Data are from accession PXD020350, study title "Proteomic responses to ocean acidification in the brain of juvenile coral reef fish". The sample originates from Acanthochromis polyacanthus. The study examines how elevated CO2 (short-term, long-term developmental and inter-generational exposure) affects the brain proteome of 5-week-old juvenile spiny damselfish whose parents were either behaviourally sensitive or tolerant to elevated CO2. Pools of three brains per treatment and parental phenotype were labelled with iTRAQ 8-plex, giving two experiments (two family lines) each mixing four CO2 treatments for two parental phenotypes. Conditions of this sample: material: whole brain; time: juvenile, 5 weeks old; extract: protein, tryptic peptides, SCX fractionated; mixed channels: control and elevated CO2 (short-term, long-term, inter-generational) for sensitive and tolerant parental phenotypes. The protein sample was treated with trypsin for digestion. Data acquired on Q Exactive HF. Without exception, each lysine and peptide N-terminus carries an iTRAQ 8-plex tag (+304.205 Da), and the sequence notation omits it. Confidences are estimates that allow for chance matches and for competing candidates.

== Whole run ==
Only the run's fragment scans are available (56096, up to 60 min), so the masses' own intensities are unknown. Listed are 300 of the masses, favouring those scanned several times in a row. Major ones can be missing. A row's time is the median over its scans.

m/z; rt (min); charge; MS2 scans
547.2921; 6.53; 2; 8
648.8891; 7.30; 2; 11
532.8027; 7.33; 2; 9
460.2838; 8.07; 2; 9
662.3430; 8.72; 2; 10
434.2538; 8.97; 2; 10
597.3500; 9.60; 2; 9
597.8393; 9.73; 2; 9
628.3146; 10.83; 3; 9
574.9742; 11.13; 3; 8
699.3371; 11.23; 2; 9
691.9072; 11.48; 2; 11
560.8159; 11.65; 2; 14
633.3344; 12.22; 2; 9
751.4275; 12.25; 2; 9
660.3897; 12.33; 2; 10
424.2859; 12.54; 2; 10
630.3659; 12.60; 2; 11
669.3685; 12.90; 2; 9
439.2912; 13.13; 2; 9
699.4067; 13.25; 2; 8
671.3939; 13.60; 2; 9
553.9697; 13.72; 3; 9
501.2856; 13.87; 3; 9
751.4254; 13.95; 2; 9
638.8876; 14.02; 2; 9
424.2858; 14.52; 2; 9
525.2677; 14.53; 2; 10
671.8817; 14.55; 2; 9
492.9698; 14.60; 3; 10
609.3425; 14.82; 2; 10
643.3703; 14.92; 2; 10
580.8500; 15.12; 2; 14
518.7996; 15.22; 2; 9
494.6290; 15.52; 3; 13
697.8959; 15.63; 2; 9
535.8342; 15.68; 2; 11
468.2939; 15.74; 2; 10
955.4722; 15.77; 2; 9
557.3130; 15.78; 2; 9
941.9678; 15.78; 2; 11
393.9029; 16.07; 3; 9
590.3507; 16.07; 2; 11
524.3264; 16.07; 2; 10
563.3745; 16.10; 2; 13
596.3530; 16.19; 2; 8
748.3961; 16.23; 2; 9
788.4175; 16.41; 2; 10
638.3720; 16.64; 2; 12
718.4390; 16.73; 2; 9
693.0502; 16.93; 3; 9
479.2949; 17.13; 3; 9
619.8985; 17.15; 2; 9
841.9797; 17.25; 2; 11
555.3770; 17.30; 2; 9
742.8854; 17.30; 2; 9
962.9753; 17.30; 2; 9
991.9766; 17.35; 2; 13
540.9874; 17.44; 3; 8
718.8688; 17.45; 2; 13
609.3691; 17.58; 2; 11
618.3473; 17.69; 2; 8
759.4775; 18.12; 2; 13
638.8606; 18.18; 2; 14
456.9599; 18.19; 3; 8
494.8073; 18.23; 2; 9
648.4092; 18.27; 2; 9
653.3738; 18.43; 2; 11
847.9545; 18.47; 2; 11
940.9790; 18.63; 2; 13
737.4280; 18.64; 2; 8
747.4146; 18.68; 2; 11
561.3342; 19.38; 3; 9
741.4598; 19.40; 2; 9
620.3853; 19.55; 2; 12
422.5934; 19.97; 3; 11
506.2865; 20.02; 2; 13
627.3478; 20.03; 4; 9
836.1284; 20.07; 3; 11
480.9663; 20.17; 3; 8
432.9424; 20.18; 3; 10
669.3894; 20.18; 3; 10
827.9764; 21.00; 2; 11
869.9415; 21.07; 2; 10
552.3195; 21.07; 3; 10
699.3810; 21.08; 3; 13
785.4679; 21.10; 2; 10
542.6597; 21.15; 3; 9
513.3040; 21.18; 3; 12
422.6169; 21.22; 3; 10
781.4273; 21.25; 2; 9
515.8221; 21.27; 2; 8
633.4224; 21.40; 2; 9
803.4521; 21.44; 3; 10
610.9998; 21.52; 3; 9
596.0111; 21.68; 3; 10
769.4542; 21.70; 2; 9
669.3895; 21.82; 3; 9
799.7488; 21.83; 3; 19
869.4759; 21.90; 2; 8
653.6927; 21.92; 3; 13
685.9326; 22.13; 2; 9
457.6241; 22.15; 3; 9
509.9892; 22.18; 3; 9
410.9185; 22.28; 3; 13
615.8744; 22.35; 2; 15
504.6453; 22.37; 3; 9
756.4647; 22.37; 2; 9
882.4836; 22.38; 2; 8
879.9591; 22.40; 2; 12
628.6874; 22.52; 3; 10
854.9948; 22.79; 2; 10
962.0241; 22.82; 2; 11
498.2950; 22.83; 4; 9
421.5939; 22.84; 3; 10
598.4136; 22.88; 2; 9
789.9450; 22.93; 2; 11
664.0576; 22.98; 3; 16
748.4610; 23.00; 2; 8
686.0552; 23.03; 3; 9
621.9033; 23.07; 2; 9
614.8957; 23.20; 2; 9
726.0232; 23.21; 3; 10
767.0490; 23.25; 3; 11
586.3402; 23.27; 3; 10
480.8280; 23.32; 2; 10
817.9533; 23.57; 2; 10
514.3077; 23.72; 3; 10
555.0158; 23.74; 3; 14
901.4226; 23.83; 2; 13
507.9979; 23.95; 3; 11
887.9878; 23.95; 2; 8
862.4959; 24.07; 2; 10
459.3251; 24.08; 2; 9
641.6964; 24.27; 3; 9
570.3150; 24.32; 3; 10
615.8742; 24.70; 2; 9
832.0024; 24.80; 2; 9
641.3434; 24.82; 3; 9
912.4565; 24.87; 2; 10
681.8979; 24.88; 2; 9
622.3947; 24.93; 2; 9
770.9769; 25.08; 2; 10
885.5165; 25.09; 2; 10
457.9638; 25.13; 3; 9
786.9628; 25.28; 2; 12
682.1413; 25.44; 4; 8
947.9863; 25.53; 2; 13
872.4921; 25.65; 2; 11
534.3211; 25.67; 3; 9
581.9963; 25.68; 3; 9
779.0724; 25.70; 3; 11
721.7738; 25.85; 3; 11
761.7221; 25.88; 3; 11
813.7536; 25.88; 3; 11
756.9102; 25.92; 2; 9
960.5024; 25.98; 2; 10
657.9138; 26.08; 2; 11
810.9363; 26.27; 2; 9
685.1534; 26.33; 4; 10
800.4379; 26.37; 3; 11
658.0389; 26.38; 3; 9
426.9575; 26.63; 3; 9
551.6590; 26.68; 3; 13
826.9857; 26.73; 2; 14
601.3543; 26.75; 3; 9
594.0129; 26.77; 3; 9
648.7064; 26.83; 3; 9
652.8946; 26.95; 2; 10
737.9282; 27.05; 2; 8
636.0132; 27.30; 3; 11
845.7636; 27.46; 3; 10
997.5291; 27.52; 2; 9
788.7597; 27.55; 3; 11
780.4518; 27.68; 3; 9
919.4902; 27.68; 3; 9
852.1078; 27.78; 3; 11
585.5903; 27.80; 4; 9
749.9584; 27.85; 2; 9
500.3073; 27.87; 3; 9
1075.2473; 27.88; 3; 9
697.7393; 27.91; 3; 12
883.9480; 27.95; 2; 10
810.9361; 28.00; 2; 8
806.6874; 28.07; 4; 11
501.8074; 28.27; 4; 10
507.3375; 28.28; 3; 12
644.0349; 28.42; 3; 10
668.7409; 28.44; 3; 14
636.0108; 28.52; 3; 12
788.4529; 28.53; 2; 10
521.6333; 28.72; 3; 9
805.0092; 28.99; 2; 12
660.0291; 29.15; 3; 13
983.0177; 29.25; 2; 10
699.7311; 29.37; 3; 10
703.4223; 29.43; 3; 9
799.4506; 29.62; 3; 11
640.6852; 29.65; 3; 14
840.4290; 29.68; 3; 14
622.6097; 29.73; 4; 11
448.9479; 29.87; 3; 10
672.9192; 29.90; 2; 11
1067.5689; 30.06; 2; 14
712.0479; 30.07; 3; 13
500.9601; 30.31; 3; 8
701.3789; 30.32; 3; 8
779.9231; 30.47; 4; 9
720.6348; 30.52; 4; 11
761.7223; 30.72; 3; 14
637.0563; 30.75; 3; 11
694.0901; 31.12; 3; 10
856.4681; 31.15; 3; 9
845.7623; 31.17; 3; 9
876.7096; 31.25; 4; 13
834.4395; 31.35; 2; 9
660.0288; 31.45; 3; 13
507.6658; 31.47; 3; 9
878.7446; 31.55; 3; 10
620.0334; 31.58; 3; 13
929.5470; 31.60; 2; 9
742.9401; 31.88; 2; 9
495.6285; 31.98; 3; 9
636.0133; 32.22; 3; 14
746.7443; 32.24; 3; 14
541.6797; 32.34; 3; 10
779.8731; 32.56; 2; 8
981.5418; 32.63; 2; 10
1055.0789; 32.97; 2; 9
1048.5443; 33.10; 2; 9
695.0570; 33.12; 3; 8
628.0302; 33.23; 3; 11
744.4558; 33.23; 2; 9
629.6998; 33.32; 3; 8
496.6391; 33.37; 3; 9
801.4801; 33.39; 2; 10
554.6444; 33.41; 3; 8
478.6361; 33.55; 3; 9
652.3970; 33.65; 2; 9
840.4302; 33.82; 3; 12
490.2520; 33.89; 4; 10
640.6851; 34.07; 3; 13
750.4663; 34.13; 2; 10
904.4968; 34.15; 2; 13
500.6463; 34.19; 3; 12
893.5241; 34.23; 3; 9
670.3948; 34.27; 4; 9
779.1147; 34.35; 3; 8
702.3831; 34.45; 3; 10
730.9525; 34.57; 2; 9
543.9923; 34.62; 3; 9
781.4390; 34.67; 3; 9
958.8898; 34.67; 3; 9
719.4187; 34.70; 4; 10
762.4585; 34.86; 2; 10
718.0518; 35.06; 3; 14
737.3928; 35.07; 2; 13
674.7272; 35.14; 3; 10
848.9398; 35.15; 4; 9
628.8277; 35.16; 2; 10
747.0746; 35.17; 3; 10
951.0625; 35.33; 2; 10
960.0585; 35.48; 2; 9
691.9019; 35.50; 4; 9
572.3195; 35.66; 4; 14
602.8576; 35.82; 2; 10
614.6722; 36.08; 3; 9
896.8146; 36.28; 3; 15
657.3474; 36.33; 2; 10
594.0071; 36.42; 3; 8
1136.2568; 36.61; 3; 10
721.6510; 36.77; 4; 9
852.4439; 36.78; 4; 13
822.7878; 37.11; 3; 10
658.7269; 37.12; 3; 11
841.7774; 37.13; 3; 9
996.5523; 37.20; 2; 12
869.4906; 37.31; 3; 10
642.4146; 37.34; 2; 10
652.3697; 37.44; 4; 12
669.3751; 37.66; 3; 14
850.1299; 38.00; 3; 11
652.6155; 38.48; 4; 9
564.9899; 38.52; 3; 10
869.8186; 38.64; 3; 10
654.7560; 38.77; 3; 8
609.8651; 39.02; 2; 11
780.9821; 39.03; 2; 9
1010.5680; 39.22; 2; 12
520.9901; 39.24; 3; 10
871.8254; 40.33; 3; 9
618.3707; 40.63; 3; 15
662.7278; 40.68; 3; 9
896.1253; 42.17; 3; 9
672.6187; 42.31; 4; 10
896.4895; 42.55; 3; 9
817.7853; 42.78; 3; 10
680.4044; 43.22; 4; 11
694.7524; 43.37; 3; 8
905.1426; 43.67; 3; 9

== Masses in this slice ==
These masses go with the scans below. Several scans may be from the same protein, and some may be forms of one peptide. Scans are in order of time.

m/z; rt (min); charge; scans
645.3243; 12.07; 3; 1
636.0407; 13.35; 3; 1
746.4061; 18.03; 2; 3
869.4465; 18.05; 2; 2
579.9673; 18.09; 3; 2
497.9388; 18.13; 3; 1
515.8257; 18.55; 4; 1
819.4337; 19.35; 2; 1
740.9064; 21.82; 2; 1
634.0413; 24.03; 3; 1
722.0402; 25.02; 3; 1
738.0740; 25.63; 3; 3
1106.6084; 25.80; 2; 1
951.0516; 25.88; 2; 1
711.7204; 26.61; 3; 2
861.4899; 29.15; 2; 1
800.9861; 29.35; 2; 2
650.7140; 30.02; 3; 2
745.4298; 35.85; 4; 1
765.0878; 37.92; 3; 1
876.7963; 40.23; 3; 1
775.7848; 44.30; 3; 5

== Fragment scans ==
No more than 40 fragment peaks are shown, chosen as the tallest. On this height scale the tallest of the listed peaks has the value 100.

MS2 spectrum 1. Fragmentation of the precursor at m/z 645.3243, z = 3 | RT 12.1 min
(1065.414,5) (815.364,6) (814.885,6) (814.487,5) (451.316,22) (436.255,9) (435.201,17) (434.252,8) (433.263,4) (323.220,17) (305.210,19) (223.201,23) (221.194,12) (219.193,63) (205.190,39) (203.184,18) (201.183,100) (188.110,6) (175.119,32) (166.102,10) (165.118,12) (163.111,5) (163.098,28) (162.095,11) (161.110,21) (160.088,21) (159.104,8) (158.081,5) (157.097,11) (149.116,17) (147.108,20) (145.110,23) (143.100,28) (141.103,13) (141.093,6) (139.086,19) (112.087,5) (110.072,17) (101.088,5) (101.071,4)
Annotation:
mz,ion
175.119,y_1
435.201,y_3
1065.414,y_8
436.255,b_1
101.071,imm. Q
112.087,imm. R-NH3
Candidate: MKEEQEDMER selected as M+1
Estimated confidence: 60%
Source protein: Calreticulin (A0A3Q1EEC0), if the peptide is right

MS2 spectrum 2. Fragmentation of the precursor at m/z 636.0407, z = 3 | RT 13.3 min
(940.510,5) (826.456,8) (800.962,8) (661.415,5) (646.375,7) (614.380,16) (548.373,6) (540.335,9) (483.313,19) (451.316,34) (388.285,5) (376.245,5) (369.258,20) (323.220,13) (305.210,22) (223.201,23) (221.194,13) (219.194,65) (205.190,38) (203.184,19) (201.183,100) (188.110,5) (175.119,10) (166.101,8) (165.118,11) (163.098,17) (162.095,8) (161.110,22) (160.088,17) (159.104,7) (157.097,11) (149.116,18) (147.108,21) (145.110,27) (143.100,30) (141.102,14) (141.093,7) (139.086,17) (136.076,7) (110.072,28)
Annotation:
mz,ion
451.316,y_1
614.380,y_2
826.456,y_4
369.258,b_1++
483.313,b_3++
540.335,b_4++
646.375,b_6++
136.076,imm. Y
305.210,tag ion
Candidate: KIDNPDYK selected as M+1
Estimated confidence: 90%
Source protein: Calreticulin (A0A3Q1EEC0)

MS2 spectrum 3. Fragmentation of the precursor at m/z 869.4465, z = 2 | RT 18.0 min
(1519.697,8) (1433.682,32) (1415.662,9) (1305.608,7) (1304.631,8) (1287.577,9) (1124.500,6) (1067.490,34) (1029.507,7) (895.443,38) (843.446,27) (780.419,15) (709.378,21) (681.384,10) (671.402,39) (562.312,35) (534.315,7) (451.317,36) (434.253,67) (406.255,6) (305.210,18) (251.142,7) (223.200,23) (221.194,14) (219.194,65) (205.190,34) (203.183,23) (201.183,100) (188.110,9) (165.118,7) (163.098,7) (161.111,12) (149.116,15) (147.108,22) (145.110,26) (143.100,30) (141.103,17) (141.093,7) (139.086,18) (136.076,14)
Annotation:
mz,ion
451.317,y_1
671.402,y_3
843.446,y_5
1029.507,y_7
1304.631,y_9
434.253,b_1
562.312,b_2
709.378,b_3
780.419,b_4
895.443,b_5
1067.490,b_7
1124.500,b_8
1287.577,b_9
406.255,a_1
534.315,a_2
681.384,a_3
136.076,imm. Y
305.210,tag ion
Candidate: EQFADGDGYK
Estimated confidence: 99%
Source protein: Calreticulin (A0A3Q1EEC0)

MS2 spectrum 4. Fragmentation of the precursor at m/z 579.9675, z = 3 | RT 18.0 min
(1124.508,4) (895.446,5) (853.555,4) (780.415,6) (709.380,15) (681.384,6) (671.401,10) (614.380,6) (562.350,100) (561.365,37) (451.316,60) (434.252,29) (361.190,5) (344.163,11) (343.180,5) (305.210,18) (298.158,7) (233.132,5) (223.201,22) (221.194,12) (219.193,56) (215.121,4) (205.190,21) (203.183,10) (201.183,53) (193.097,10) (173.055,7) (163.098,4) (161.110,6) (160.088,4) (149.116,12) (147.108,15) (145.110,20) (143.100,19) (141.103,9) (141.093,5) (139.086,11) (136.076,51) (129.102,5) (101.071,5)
The same neutral mass as scan 3, in a different charge state and at about the same time. Shared peaks include that scan's b_1, b_3, b_4, b_5, b_8, y_1 and y_3.
Annotation:
mz,ion
451.316,y_1
614.380,y_2
671.401,y_3
434.252,b_1
709.380,b_3
780.415,b_4
895.446,b_5
1124.508,b_8
681.384,a_3
101.071,imm. Q
136.076,imm. Y
305.210,tag ion
Candidate: EQFADGDGYK
Estimated confidence: 99%
Source protein: Calreticulin (A0A3Q1EEC0)

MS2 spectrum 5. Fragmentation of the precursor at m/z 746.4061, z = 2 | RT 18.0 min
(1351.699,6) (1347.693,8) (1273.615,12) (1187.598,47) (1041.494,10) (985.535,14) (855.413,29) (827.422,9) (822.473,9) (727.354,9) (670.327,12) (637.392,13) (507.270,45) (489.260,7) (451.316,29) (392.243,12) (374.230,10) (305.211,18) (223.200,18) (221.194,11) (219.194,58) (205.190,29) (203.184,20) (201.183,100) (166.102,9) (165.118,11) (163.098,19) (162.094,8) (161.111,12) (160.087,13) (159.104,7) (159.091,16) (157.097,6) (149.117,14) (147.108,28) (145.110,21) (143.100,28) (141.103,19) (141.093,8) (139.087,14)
Annotation:
mz,ion
451.316,y_1
637.392,y_2
822.473,y_4
985.535,y_5
392.243,b_1
507.270,b_2
670.327,b_3
727.354,b_4
855.413,b_5
1041.494,b_6
489.260,b_2-H2O
827.422,a_5
159.091,imm. W
305.211,tag ion
Candidate: SDYGQWK
Estimated confidence: 99%
Source protein: Calreticulin (A0A3Q1EEC0)

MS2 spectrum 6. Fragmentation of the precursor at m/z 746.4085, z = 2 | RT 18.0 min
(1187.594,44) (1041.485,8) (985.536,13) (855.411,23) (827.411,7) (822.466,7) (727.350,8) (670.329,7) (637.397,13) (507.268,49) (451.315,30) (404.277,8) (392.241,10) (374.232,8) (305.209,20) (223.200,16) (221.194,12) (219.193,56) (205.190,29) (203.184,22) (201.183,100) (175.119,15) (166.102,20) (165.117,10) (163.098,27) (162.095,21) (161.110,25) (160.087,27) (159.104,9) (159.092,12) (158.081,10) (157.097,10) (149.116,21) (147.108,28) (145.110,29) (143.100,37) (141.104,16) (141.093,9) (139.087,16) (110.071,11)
The same precursor as scan 5 and at about the same time. Recurring here: scan 5's b_3, b_4, b_5, b_6, y_1, y_2, y_4 and y_5.
Annotation:
mz,ion
451.315,y_1
637.397,y_2
822.466,y_4
985.536,y_5
392.241,b_1
507.268,b_2
670.329,b_3
727.350,b_4
855.411,b_5
1041.485,b_6
827.411,a_5
159.092,imm. W
305.209,tag ion
Candidate: SDYGQWK
Estimated confidence: 99%
Source protein: Calreticulin (A0A3Q1EEC0)

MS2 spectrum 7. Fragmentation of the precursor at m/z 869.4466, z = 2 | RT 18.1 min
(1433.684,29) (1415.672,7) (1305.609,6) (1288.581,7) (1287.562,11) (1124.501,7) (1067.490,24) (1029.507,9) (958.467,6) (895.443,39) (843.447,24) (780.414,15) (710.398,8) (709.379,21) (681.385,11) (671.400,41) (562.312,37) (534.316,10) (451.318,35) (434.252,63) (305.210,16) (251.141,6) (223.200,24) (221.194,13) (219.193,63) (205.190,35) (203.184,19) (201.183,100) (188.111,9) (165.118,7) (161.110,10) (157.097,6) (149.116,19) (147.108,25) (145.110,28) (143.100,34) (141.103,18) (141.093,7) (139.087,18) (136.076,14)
Same precursor as scan 3 and at about the same time. Shared peaks include that scan's b_5, b_7, b_8, b_9, y_1, y_3, y_5 and y_7.
Annotation:
mz,ion
451.318,y_1
671.400,y_3
843.447,y_5
958.467,y_6
1029.507,y_7
434.252,b_1
562.312,b_2
709.379,b_3
780.414,b_4
895.443,b_5
1067.490,b_7
1124.501,b_8
1287.562,b_9
534.316,a_2
681.385,a_3
136.076,imm. Y
305.210,tag ion
Candidate: EQFADGDGYK
Estimated confidence: 99%
Source protein: Calreticulin (A0A3Q1EEC0)

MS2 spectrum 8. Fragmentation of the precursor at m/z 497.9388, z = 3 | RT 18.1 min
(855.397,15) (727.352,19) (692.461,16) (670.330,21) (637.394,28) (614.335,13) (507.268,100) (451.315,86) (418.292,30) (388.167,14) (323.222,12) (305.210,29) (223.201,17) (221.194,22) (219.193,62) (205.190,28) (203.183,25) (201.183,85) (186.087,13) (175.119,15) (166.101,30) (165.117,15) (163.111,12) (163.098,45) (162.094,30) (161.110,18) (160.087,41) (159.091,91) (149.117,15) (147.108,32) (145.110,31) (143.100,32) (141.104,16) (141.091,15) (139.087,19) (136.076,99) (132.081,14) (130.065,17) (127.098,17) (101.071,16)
Same neutral mass as scan 5, at another charge and at about the same time. Shared peaks include scan 5's b_2, b_3, b_4, y_1 and y_2.
Annotation:
mz,ion
451.315,y_1
637.394,y_2
507.268,b_2
670.330,b_3
727.352,b_4
101.071,imm. Q
136.076,imm. Y
159.091,imm. W
305.210,tag ion
Candidate: SDYGQWK
Estimated confidence: 99%
Source protein: Calreticulin (A0A3Q1EEC0)

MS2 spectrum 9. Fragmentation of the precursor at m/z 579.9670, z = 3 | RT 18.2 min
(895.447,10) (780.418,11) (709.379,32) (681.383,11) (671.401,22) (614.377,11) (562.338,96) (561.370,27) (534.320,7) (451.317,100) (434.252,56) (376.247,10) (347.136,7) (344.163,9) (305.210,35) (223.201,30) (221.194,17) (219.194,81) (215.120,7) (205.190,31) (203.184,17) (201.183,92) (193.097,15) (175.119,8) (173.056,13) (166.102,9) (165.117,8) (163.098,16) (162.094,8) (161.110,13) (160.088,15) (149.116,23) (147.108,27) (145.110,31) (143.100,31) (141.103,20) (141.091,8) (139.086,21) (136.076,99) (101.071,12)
Same neutral mass as scan 7, at another charge and at about the same time. Shared peaks include that scan's b_1, b_3, b_4, b_5, y_1 and y_3.
Annotation:
mz,ion
451.317,y_1
614.377,y_2
671.401,y_3
434.252,b_1
709.379,b_3
780.418,b_4
895.447,b_5
534.320,a_2
681.383,a_3
101.071,imm. Q
136.076,imm. Y
305.210,tag ion
Candidate: EQFADGDGYK
Estimated confidence: 99%
Source protein: Calreticulin (A0A3Q1EEC0)

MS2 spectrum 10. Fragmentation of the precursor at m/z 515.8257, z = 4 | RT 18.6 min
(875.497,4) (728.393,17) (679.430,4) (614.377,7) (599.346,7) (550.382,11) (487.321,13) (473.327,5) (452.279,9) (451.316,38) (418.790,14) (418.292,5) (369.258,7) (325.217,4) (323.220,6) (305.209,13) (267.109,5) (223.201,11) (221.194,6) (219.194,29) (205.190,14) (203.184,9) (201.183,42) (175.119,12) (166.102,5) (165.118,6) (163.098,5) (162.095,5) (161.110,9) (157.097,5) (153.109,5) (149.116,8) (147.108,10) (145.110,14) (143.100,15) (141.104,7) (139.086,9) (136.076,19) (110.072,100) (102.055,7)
Annotation:
mz,ion
451.316,y_1
614.377,y_2
875.497,y_4
369.258,b_1++
418.790,b_2++
487.321,b_3++
325.217,b_3+++
110.072,imm. H
136.076,imm. Y
305.209,tag ion
Candidate: KVHVIFNYK
Estimated confidence: 99%
Source protein: Calreticulin (A0A3Q1EEC0)

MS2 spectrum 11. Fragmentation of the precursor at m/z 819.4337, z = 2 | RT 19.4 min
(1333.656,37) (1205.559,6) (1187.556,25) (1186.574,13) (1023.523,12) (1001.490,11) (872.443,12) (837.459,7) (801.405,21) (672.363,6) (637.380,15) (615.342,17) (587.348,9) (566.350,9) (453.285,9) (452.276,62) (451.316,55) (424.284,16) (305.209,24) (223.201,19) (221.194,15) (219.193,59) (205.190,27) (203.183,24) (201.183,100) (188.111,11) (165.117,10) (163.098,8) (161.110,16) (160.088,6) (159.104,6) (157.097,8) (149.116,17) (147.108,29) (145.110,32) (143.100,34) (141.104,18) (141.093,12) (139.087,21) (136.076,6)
Annotation:
mz,ion
451.316,y_1
637.380,y_3
837.459,y_5
1023.523,y_7
1186.574,y_8
452.276,b_1
615.342,b_2
672.363,b_3
801.405,b_4
872.443,b_5
1001.490,b_6
1187.556,b_8
424.284,a_1
587.348,a_2
136.076,imm. Y
305.209,tag ion
Candidate: FYGEAEADK
Estimated confidence: 99%
Source protein: Calreticulin (A0A3Q1EEC0)

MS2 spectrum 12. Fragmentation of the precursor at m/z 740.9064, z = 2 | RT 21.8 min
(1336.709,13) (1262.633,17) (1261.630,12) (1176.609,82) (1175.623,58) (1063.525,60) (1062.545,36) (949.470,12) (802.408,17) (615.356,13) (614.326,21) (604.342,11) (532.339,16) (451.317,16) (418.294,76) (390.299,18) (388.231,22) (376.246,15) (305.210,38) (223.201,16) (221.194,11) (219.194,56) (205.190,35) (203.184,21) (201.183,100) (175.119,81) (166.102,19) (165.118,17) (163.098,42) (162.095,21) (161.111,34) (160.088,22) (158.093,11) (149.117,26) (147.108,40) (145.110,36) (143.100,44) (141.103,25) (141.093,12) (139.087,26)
Annotation:
mz,ion
175.119,y_1
388.231,y_4
614.326,y_6
802.408,y_8
949.470,y_9
1063.525,y_10
418.294,b_1
532.339,b_2
158.093,y_1-NH3
390.299,a_1
Candidate: INFSTPEAAAR
Estimated confidence: 99%
Source protein: Regulator of calcineurin 3 (A0A3Q1F4E1)

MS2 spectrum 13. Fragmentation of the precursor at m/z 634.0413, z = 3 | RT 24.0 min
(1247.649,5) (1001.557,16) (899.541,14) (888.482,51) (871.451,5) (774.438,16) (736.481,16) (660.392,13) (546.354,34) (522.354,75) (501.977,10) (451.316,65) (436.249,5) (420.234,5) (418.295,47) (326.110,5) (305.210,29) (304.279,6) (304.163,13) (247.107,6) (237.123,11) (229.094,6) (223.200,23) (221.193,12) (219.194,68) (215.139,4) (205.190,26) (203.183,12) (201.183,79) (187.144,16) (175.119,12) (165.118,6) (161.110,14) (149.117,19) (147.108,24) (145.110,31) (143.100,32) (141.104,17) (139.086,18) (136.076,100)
Annotation:
mz,ion
451.316,y_1
522.354,y_2
736.481,y_4
899.541,y_5
418.295,b_1
546.354,b_2
660.392,b_3
774.438,b_4
888.482,b_5
1001.557,b_6
871.451,b_5-NH3
1247.649,b_8-H2O
187.144,int. TI-CO
215.139,int. TI
229.094,int. NN
136.076,imm. Y
305.210,tag ion
Candidate: LQNNNIYTIAK
Estimated confidence: 99%
Source protein: AP complex subunit beta (A0A3Q1GQT5)

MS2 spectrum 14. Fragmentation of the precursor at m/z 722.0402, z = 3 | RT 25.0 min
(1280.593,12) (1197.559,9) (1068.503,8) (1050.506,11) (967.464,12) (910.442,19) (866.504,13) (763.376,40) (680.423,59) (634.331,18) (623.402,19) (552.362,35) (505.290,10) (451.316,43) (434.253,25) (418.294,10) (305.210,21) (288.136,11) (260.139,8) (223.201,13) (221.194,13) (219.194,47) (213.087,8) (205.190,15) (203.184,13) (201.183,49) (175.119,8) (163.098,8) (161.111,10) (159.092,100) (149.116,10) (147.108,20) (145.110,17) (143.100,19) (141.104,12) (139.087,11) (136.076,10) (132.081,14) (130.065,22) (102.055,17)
Annotation:
mz,ion
451.316,y_1
552.362,y_2
623.402,y_3
680.423,y_4
866.504,y_5
434.253,b_1
505.290,b_2
634.331,b_3
763.376,b_4
910.442,b_5
967.464,b_6
1068.503,b_7
1197.559,b_8
1050.506,b_7-H2O
1280.593,b_9-H2O
102.055,imm. E
159.092,imm. W
305.210,tag ion
Candidate: EAEEFGTETWGATK
Estimated confidence: 99%
Source protein: Calreticulin (A0A3Q1EEC0)

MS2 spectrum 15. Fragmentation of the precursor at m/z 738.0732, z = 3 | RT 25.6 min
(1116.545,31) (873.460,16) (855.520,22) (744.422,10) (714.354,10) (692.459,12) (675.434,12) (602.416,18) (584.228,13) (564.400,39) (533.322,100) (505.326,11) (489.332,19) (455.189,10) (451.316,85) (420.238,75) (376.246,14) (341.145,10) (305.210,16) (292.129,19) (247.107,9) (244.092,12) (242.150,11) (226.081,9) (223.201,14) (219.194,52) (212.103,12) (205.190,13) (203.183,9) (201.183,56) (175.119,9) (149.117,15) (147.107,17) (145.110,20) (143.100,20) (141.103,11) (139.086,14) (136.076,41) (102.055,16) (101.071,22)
Annotation:
mz,ion
451.316,y_1
564.400,y_2
692.459,y_3
855.520,y_4
420.238,b_1
533.322,b_2
744.422,b_4
873.460,b_5
1116.545,b_7
675.434,y_3-NH3
505.326,a_2
212.103,int. PN
226.081,int. NE-H2O
242.150,int. LQ
244.092,int. NE
292.129,int. QY
341.145,int. PNE
455.189,int. PNEN
584.228,int. PNENE
101.071,imm. Q
102.055,imm. E
136.076,imm. Y
305.210,tag ion
Candidate: DIPNENELQYQIK
Estimated confidence: 99%
Source protein: AP complex subunit beta (A0A3Q1GQT5)

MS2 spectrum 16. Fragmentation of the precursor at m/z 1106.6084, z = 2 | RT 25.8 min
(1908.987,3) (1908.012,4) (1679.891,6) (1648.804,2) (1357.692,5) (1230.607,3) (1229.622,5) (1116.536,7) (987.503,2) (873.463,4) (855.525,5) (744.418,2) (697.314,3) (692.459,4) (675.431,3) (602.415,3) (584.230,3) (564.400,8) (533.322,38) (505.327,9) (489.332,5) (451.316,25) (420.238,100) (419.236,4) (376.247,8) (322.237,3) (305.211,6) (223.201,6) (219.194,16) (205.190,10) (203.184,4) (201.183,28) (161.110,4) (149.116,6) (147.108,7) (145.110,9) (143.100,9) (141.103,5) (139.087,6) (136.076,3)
Same neutral mass as scan 15, at another charge and at about the same time. Shared peaks include scan 15's b_2, b_4, b_5, b_7, y_1, y_2, y_3 and y_4.
Annotation:
mz,ion
451.316,y_1
564.400,y_2
692.459,y_3
855.525,y_4
1679.891,y_11
420.238,b_1
533.322,b_2
744.418,b_4
873.463,b_5
987.503,b_6
1116.536,b_7
1229.622,b_8
1357.692,b_9
1648.804,b_11
675.431,y_3-NH3
505.327,a_2
584.230,int. PNENE
697.314,int. PNENEL
136.076,imm. Y
305.211,tag ion
Candidate: DIPNENELQYQIK
Estimated confidence: 99%
Source protein: AP complex subunit beta (A0A3Q1GQT5)

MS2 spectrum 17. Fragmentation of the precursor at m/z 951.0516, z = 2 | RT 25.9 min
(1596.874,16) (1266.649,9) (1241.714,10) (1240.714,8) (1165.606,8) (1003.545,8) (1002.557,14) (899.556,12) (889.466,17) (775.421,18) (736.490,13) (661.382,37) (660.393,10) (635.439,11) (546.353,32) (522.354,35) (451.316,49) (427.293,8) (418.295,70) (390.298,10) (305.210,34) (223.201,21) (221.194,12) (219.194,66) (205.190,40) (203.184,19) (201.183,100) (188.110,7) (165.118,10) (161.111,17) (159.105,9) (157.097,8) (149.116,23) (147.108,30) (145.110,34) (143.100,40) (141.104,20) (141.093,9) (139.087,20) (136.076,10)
Relative to scan 13, this peptide measures about 0.99 Da heavier. Shared peaks include that scan's b_1, b_2, y_1, y_2, y_4 and y_5. Shifted by that mass: that scan's b_3 to 661.382, b_4 to 775.421, b_5 to 889.466, b_6 to 1002.557.
Annotation:
mz,ion
451.316,y_1
522.354,y_2
635.439,y_3
736.490,y_4
899.556,y_5
1240.714,y_8
418.295,b_1
546.353,b_2
661.382,b_3
775.421,b_4
889.466,b_5
1002.557,b_6
1165.606,b_7
1266.649,b_8
390.298,a_1
136.076,imm. Y
305.210,tag ion
1241.714,y_8 isotope
Candidate: LQN[Deamidated]NNIYTIAK
Estimated confidence: 95%
Source protein: AP complex subunit beta (A0A3Q1GQT5)

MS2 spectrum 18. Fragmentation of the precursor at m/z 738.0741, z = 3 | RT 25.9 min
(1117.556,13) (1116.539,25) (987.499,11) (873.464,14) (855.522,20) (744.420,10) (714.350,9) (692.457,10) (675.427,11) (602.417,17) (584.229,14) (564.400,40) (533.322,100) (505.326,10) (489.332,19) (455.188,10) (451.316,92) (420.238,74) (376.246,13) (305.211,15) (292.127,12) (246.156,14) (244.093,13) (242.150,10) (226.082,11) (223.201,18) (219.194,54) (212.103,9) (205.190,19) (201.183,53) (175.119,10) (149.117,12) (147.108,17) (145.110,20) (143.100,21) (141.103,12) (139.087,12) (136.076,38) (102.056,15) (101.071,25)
Same neutral mass as scan 16, at another charge and at about the same time. Shared peaks include that scan's b_4, b_5, b_6, b_7, y_1, y_2, y_3 and y_4.
Annotation:
mz,ion
451.316,y_1
564.400,y_2
692.457,y_3
855.522,y_4
420.238,b_1
533.322,b_2
744.420,b_4
873.464,b_5
987.499,b_6
1116.539,b_7
675.427,y_3-NH3
505.326,a_2
212.103,int. PN
226.082,int. NE-H2O
242.150,int. LQ
244.093,int. NE
292.127,int. QY
455.188,int. PNEN
584.229,int. PNENE
101.071,imm. Q
102.056,imm. E
136.076,imm. Y
305.211,tag ion
Candidate: DIPNENELQYQIK
Estimated confidence: 99%
Source protein: AP complex subunit beta (A0A3Q1GQT5)

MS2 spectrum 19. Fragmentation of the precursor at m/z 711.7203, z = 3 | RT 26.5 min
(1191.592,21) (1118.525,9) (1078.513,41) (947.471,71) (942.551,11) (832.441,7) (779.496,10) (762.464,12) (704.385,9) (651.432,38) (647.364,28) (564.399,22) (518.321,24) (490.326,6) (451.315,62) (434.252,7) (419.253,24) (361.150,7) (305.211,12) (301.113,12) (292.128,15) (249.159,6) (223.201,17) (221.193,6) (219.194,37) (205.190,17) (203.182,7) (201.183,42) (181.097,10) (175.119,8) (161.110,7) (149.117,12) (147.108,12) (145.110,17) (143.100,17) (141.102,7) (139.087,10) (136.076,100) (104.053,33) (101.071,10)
Annotation:
mz,ion
451.315,y_1
564.399,y_2
651.432,y_3
779.496,y_4
942.551,y_5
419.253,b_1
518.321,b_2
647.364,b_3
704.385,b_4
832.441,b_5
947.471,b_6
1078.513,b_7
1191.592,b_8
762.464,y_4-NH3
490.326,a_2
292.128,int. YQ
301.113,int. GQD
101.071,imm. Q
104.053,imm. M
136.076,imm. Y
305.211,tag ion
Candidate: NVEGQDMLYQSLK
Estimated confidence: 99%
Source protein: AP complex subunit beta (A0A3Q1GQT5)

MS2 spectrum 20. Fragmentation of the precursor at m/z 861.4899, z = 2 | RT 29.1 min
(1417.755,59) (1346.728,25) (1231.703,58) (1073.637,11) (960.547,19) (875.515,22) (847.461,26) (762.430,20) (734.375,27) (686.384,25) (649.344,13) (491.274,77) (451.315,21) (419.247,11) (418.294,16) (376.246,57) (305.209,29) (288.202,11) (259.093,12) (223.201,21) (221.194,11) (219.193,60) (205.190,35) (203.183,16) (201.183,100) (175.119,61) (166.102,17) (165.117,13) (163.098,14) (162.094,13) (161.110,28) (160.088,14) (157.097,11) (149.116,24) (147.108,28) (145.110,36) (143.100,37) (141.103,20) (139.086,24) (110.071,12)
Annotation:
mz,ion
175.119,y_1
734.375,y_8
847.461,y_9
960.547,y_10
1073.637,y_11
1231.703,y_13
1346.728,y_14
376.246,b_1
491.274,b_2
649.344,b_4
762.430,b_5
875.515,b_6
Candidate: ADGTLLLGASSLSGR
Estimated confidence: 99%
Source protein: Methylosome protein WDR77 (A0A3Q1F681)

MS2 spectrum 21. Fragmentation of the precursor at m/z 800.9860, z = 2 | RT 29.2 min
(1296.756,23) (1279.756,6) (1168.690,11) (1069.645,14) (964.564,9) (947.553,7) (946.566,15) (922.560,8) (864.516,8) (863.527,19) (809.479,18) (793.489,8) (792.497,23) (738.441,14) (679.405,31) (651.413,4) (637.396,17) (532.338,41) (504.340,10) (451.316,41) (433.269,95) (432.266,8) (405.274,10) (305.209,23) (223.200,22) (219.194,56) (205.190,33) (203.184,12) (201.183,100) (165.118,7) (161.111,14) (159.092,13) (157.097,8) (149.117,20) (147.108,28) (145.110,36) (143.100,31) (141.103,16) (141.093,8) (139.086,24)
Annotation:
mz,ion
451.316,y_1
637.396,y_2
738.441,y_3
809.479,y_4
922.560,y_5
1168.690,y_7
433.269,b_1
532.338,b_2
679.405,b_3
792.497,b_4
863.527,b_5
964.564,b_6
946.566,b_6-H2O
947.553,b_6-NH3
405.274,a_1
504.340,a_2
651.413,a_3
159.092,imm. W
305.209,tag ion
Candidate: QVFLATWK
Estimated confidence: 99%
Source protein: AP complex subunit beta (A0A3Q1GQT5)

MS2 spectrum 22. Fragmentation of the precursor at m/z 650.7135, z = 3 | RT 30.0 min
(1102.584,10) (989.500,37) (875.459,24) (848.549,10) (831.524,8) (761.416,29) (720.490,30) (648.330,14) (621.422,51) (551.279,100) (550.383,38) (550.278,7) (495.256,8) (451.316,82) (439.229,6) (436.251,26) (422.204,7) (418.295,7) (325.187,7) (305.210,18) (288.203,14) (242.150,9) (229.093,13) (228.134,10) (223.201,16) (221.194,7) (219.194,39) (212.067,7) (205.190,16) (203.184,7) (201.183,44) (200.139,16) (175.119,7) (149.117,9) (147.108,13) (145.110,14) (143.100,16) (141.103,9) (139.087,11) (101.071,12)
Annotation:
mz,ion
451.316,y_1
550.383,y_2
621.422,y_3
720.490,y_4
848.549,y_5
436.251,b_1
551.279,b_2
648.330,b_3
761.416,b_4
875.459,b_5
989.500,b_6
1102.584,b_7
831.524,y_5-NH3
200.139,int. LN-CO
228.134,int. LN
229.093,int. NN
242.150,int. LQ
325.187,int. PLN
439.229,int. PLNN
101.071,imm. Q
305.210,tag ion
Candidate: MDPLNNLQVAVK
Estimated confidence: 99%
Source protein: AP complex subunit beta (A0A3Q1GQT5)

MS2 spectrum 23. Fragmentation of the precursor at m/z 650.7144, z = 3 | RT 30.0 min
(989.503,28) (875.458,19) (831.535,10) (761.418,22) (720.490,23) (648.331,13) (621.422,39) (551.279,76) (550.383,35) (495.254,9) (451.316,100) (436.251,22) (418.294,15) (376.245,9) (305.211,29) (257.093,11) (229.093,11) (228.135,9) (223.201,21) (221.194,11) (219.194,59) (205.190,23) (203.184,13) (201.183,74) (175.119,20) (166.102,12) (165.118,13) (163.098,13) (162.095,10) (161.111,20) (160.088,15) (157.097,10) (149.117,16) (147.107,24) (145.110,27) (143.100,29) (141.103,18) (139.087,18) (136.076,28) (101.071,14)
The same precursor as scan 22 and at about the same time. Shared peaks include that scan's b_3, b_4, b_5, b_6, y_1, y_2, y_3 and y_4.
Annotation:
mz,ion
451.316,y_1
550.383,y_2
621.422,y_3
720.490,y_4
436.251,b_1
551.279,b_2
648.331,b_3
761.418,b_4
875.458,b_5
989.503,b_6
101.071,imm. Q
305.211,tag ion
Candidate: MDPLNNLQVAVK
Estimated confidence: 99%
Source protein: AP complex subunit beta (A0A3Q1GQT5)

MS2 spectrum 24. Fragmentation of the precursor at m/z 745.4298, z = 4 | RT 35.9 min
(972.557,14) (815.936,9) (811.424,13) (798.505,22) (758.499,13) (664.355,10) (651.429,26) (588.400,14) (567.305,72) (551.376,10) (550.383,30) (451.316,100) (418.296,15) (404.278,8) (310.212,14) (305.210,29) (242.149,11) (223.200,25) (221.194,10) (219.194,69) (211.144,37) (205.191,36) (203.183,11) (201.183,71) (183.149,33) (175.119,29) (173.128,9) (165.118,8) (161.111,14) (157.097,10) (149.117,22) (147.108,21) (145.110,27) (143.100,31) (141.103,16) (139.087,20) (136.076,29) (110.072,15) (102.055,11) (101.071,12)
Annotation:
mz,ion
451.316,y_1
550.383,y_2
651.429,y_3
798.505,y_4
567.305,b_2
664.355,b_3
811.424,b_4
815.936,b_9++
310.212,int. PLV
101.071,imm. Q
102.055,imm. E
305.210,tag ion
Candidate: FDPFSNEGKPLVIQFTVK
Estimated confidence: 90%
Source protein: Calreticulin (A0A3Q1EEC0)

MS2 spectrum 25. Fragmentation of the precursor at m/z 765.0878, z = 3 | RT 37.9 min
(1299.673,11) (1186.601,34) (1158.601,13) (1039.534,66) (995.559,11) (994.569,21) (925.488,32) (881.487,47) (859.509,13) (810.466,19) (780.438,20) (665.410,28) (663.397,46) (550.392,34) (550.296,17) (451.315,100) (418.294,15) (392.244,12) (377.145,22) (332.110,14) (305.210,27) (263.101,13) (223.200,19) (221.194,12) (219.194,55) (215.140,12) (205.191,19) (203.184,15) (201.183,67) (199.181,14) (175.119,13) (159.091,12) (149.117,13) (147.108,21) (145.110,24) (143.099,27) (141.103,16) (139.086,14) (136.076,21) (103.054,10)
Annotation:
mz,ion
451.315,y_1
665.410,y_3
780.438,y_4
881.487,y_5
994.569,y_6
392.244,b_1
663.397,b_4
810.466,b_5
925.488,b_6
1039.534,b_7
1186.601,b_8
1158.601,a_8
215.140,int. TI
263.101,int. FD
332.110,int. TDD
377.145,int. FDN
305.210,tag ion
Candidate: SGTIFDNFLITDDVK
Estimated confidence: 99%
Source protein: Calreticulin (A0A3Q1EEC0)

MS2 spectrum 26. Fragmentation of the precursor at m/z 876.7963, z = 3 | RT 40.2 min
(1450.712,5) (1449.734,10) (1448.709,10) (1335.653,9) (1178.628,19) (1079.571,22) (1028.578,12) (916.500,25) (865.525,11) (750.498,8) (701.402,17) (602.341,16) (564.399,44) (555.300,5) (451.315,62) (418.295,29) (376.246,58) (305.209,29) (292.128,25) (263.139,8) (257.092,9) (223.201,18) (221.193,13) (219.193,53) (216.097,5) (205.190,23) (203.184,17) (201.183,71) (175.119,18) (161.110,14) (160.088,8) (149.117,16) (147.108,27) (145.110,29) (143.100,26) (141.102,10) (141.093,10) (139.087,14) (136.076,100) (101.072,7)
Annotation:
mz,ion
451.315,y_1
564.399,y_2
750.498,y_4
865.525,y_5
1028.578,y_6
376.246,b_1
602.341,b_3
701.402,b_4
916.500,b_6
1178.628,b_8
216.097,int. SQ
263.139,int. YV
292.128,int. QY
101.072,imm. Q
136.076,imm. Y
305.209,tag ion
Candidate: APEVSQYVYQMYDSVLK
Estimated confidence: 99%
Source protein: AP complex subunit beta (A0A3Q1GQT5)

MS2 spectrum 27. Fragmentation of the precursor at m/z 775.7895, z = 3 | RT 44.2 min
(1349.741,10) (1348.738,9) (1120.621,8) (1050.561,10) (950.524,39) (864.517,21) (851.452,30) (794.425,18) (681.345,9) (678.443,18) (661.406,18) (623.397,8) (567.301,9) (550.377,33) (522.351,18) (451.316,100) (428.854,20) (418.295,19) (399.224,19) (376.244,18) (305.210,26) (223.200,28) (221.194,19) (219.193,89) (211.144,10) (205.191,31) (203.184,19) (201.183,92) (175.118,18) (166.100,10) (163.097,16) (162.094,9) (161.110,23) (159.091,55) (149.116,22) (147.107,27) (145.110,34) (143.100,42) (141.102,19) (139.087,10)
Annotation:
mz,ion
451.316,y_1
550.377,y_2
678.443,y_3
864.517,y_4
567.301,b_2
681.345,b_3
794.425,b_4
851.452,b_5
950.524,b_6
1120.621,b_8
1348.738,b_10
661.406,y_3-NH3
399.224,int. LGLD
159.091,imm. W
305.210,tag ion
1349.741,b_10 isotope
Candidate: FDNIGVLGLDLWQVK
Estimated confidence: 90%
Source protein: Calreticulin (A0A3Q1EEC0)

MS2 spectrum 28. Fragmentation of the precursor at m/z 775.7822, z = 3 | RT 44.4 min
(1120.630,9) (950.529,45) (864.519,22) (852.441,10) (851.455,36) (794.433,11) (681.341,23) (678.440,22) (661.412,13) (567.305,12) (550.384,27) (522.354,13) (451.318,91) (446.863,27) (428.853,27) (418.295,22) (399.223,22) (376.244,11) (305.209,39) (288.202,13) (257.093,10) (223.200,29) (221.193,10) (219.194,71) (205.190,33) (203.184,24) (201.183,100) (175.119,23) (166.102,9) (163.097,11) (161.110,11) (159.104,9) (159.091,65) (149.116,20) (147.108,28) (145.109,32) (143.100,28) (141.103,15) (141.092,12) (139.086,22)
The same precursor as scan 27 and at about the same time. Shared peaks include that scan's b_4, b_5, b_6, b_8, y_1, y_2, y_3 and y_4.
Annotation:
mz,ion
451.318,y_1
550.384,y_2
678.440,y_3
864.519,y_4
567.305,b_2
681.341,b_3
794.433,b_4
851.455,b_5
950.529,b_6
1120.630,b_8
661.412,y_3-NH3
399.223,int. LGLD
159.091,imm. W
Candidate: FDNIGVLGLDLWQVK
Estimated confidence: 99%
Source protein: Calreticulin (A0A3Q1EEC0)

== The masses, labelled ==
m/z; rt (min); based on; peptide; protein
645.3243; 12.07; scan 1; MKEEQEDMER selected as M+1 (uncertain); Calreticulin (A0A3Q1EEC0), if the peptide is right
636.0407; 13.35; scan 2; KIDNPDYK selected as M+1; Calreticulin (A0A3Q1EEC0)
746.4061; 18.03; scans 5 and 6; SDYGQWK; Calreticulin (A0A3Q1EEC0)
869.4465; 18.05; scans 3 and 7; EQFADGDGYK; Calreticulin (A0A3Q1EEC0)
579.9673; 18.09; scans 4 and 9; EQFADGDGYK; Calreticulin (A0A3Q1EEC0)
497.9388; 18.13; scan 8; SDYGQWK; Calreticulin (A0A3Q1EEC0)
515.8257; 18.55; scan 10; KVHVIFNYK; Calreticulin (A0A3Q1EEC0)
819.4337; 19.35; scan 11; FYGEAEADK; Calreticulin (A0A3Q1EEC0)
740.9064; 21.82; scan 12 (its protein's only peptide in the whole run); INFSTPEAAAR; Regulator of calcineurin 3 (A0A3Q1F4E1) (rests on one peptide)
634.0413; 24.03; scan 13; LQNNNIYTIAK; AP complex subunit beta (A0A3Q1GQT5)
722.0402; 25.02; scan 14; EAEEFGTETWGATK; Calreticulin (A0A3Q1EEC0)
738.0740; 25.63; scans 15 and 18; DIPNENELQYQIK; AP complex subunit beta (A0A3Q1GQT5)
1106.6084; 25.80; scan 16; DIPNENELQYQIK; AP complex subunit beta (A0A3Q1GQT5)
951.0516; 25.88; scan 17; LQN[Deamidated]NNIYTIAK; AP complex subunit beta (A0A3Q1GQT5)
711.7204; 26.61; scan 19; NVEGQDMLYQSLK; AP complex subunit beta (A0A3Q1GQT5)
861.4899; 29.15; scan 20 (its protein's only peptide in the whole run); ADGTLLLGASSLSGR; Methylosome protein WDR77 (A0A3Q1F681) (rests on one peptide)
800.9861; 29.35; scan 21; QVFLATWK; AP complex subunit beta (A0A3Q1GQT5)
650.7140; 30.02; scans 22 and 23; MDPLNNLQVAVK; AP complex subunit beta (A0A3Q1GQT5)
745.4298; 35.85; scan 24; FDPFSNEGKPLVIQFTVK; Calreticulin (A0A3Q1EEC0)
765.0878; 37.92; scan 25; SGTIFDNFLITDDVK; Calreticulin (A0A3Q1EEC0)
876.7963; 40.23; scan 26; APEVSQYVYQMYDSVLK; AP complex subunit beta (A0A3Q1GQT5)
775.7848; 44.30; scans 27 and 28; FDNIGVLGLDLWQVK; Calreticulin (A0A3Q1EEC0)

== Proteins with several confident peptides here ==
- Scans 2, 3, 4, 5, 6, 7, 8, 9, 10, 11, 14, 24, 25, 27 and 28: 9 peptides of Calreticulin (A0A3Q1EEC0). These scans cover residues 26-35, 45-51, 57-65, 82-99, 144-152, 280-287 and 309-352 of its 426 residues. Scan 1 may belong here too.
- Scans 13, 15, 16, 17, 18, 19, 21, 22, 23 and 26: 6 peptides of AP complex subunit beta (A0A3Q1GQT5). These scans cover residues 813-824, 851-871, 884-894, 896-908 and 936-952 of its 953 residues.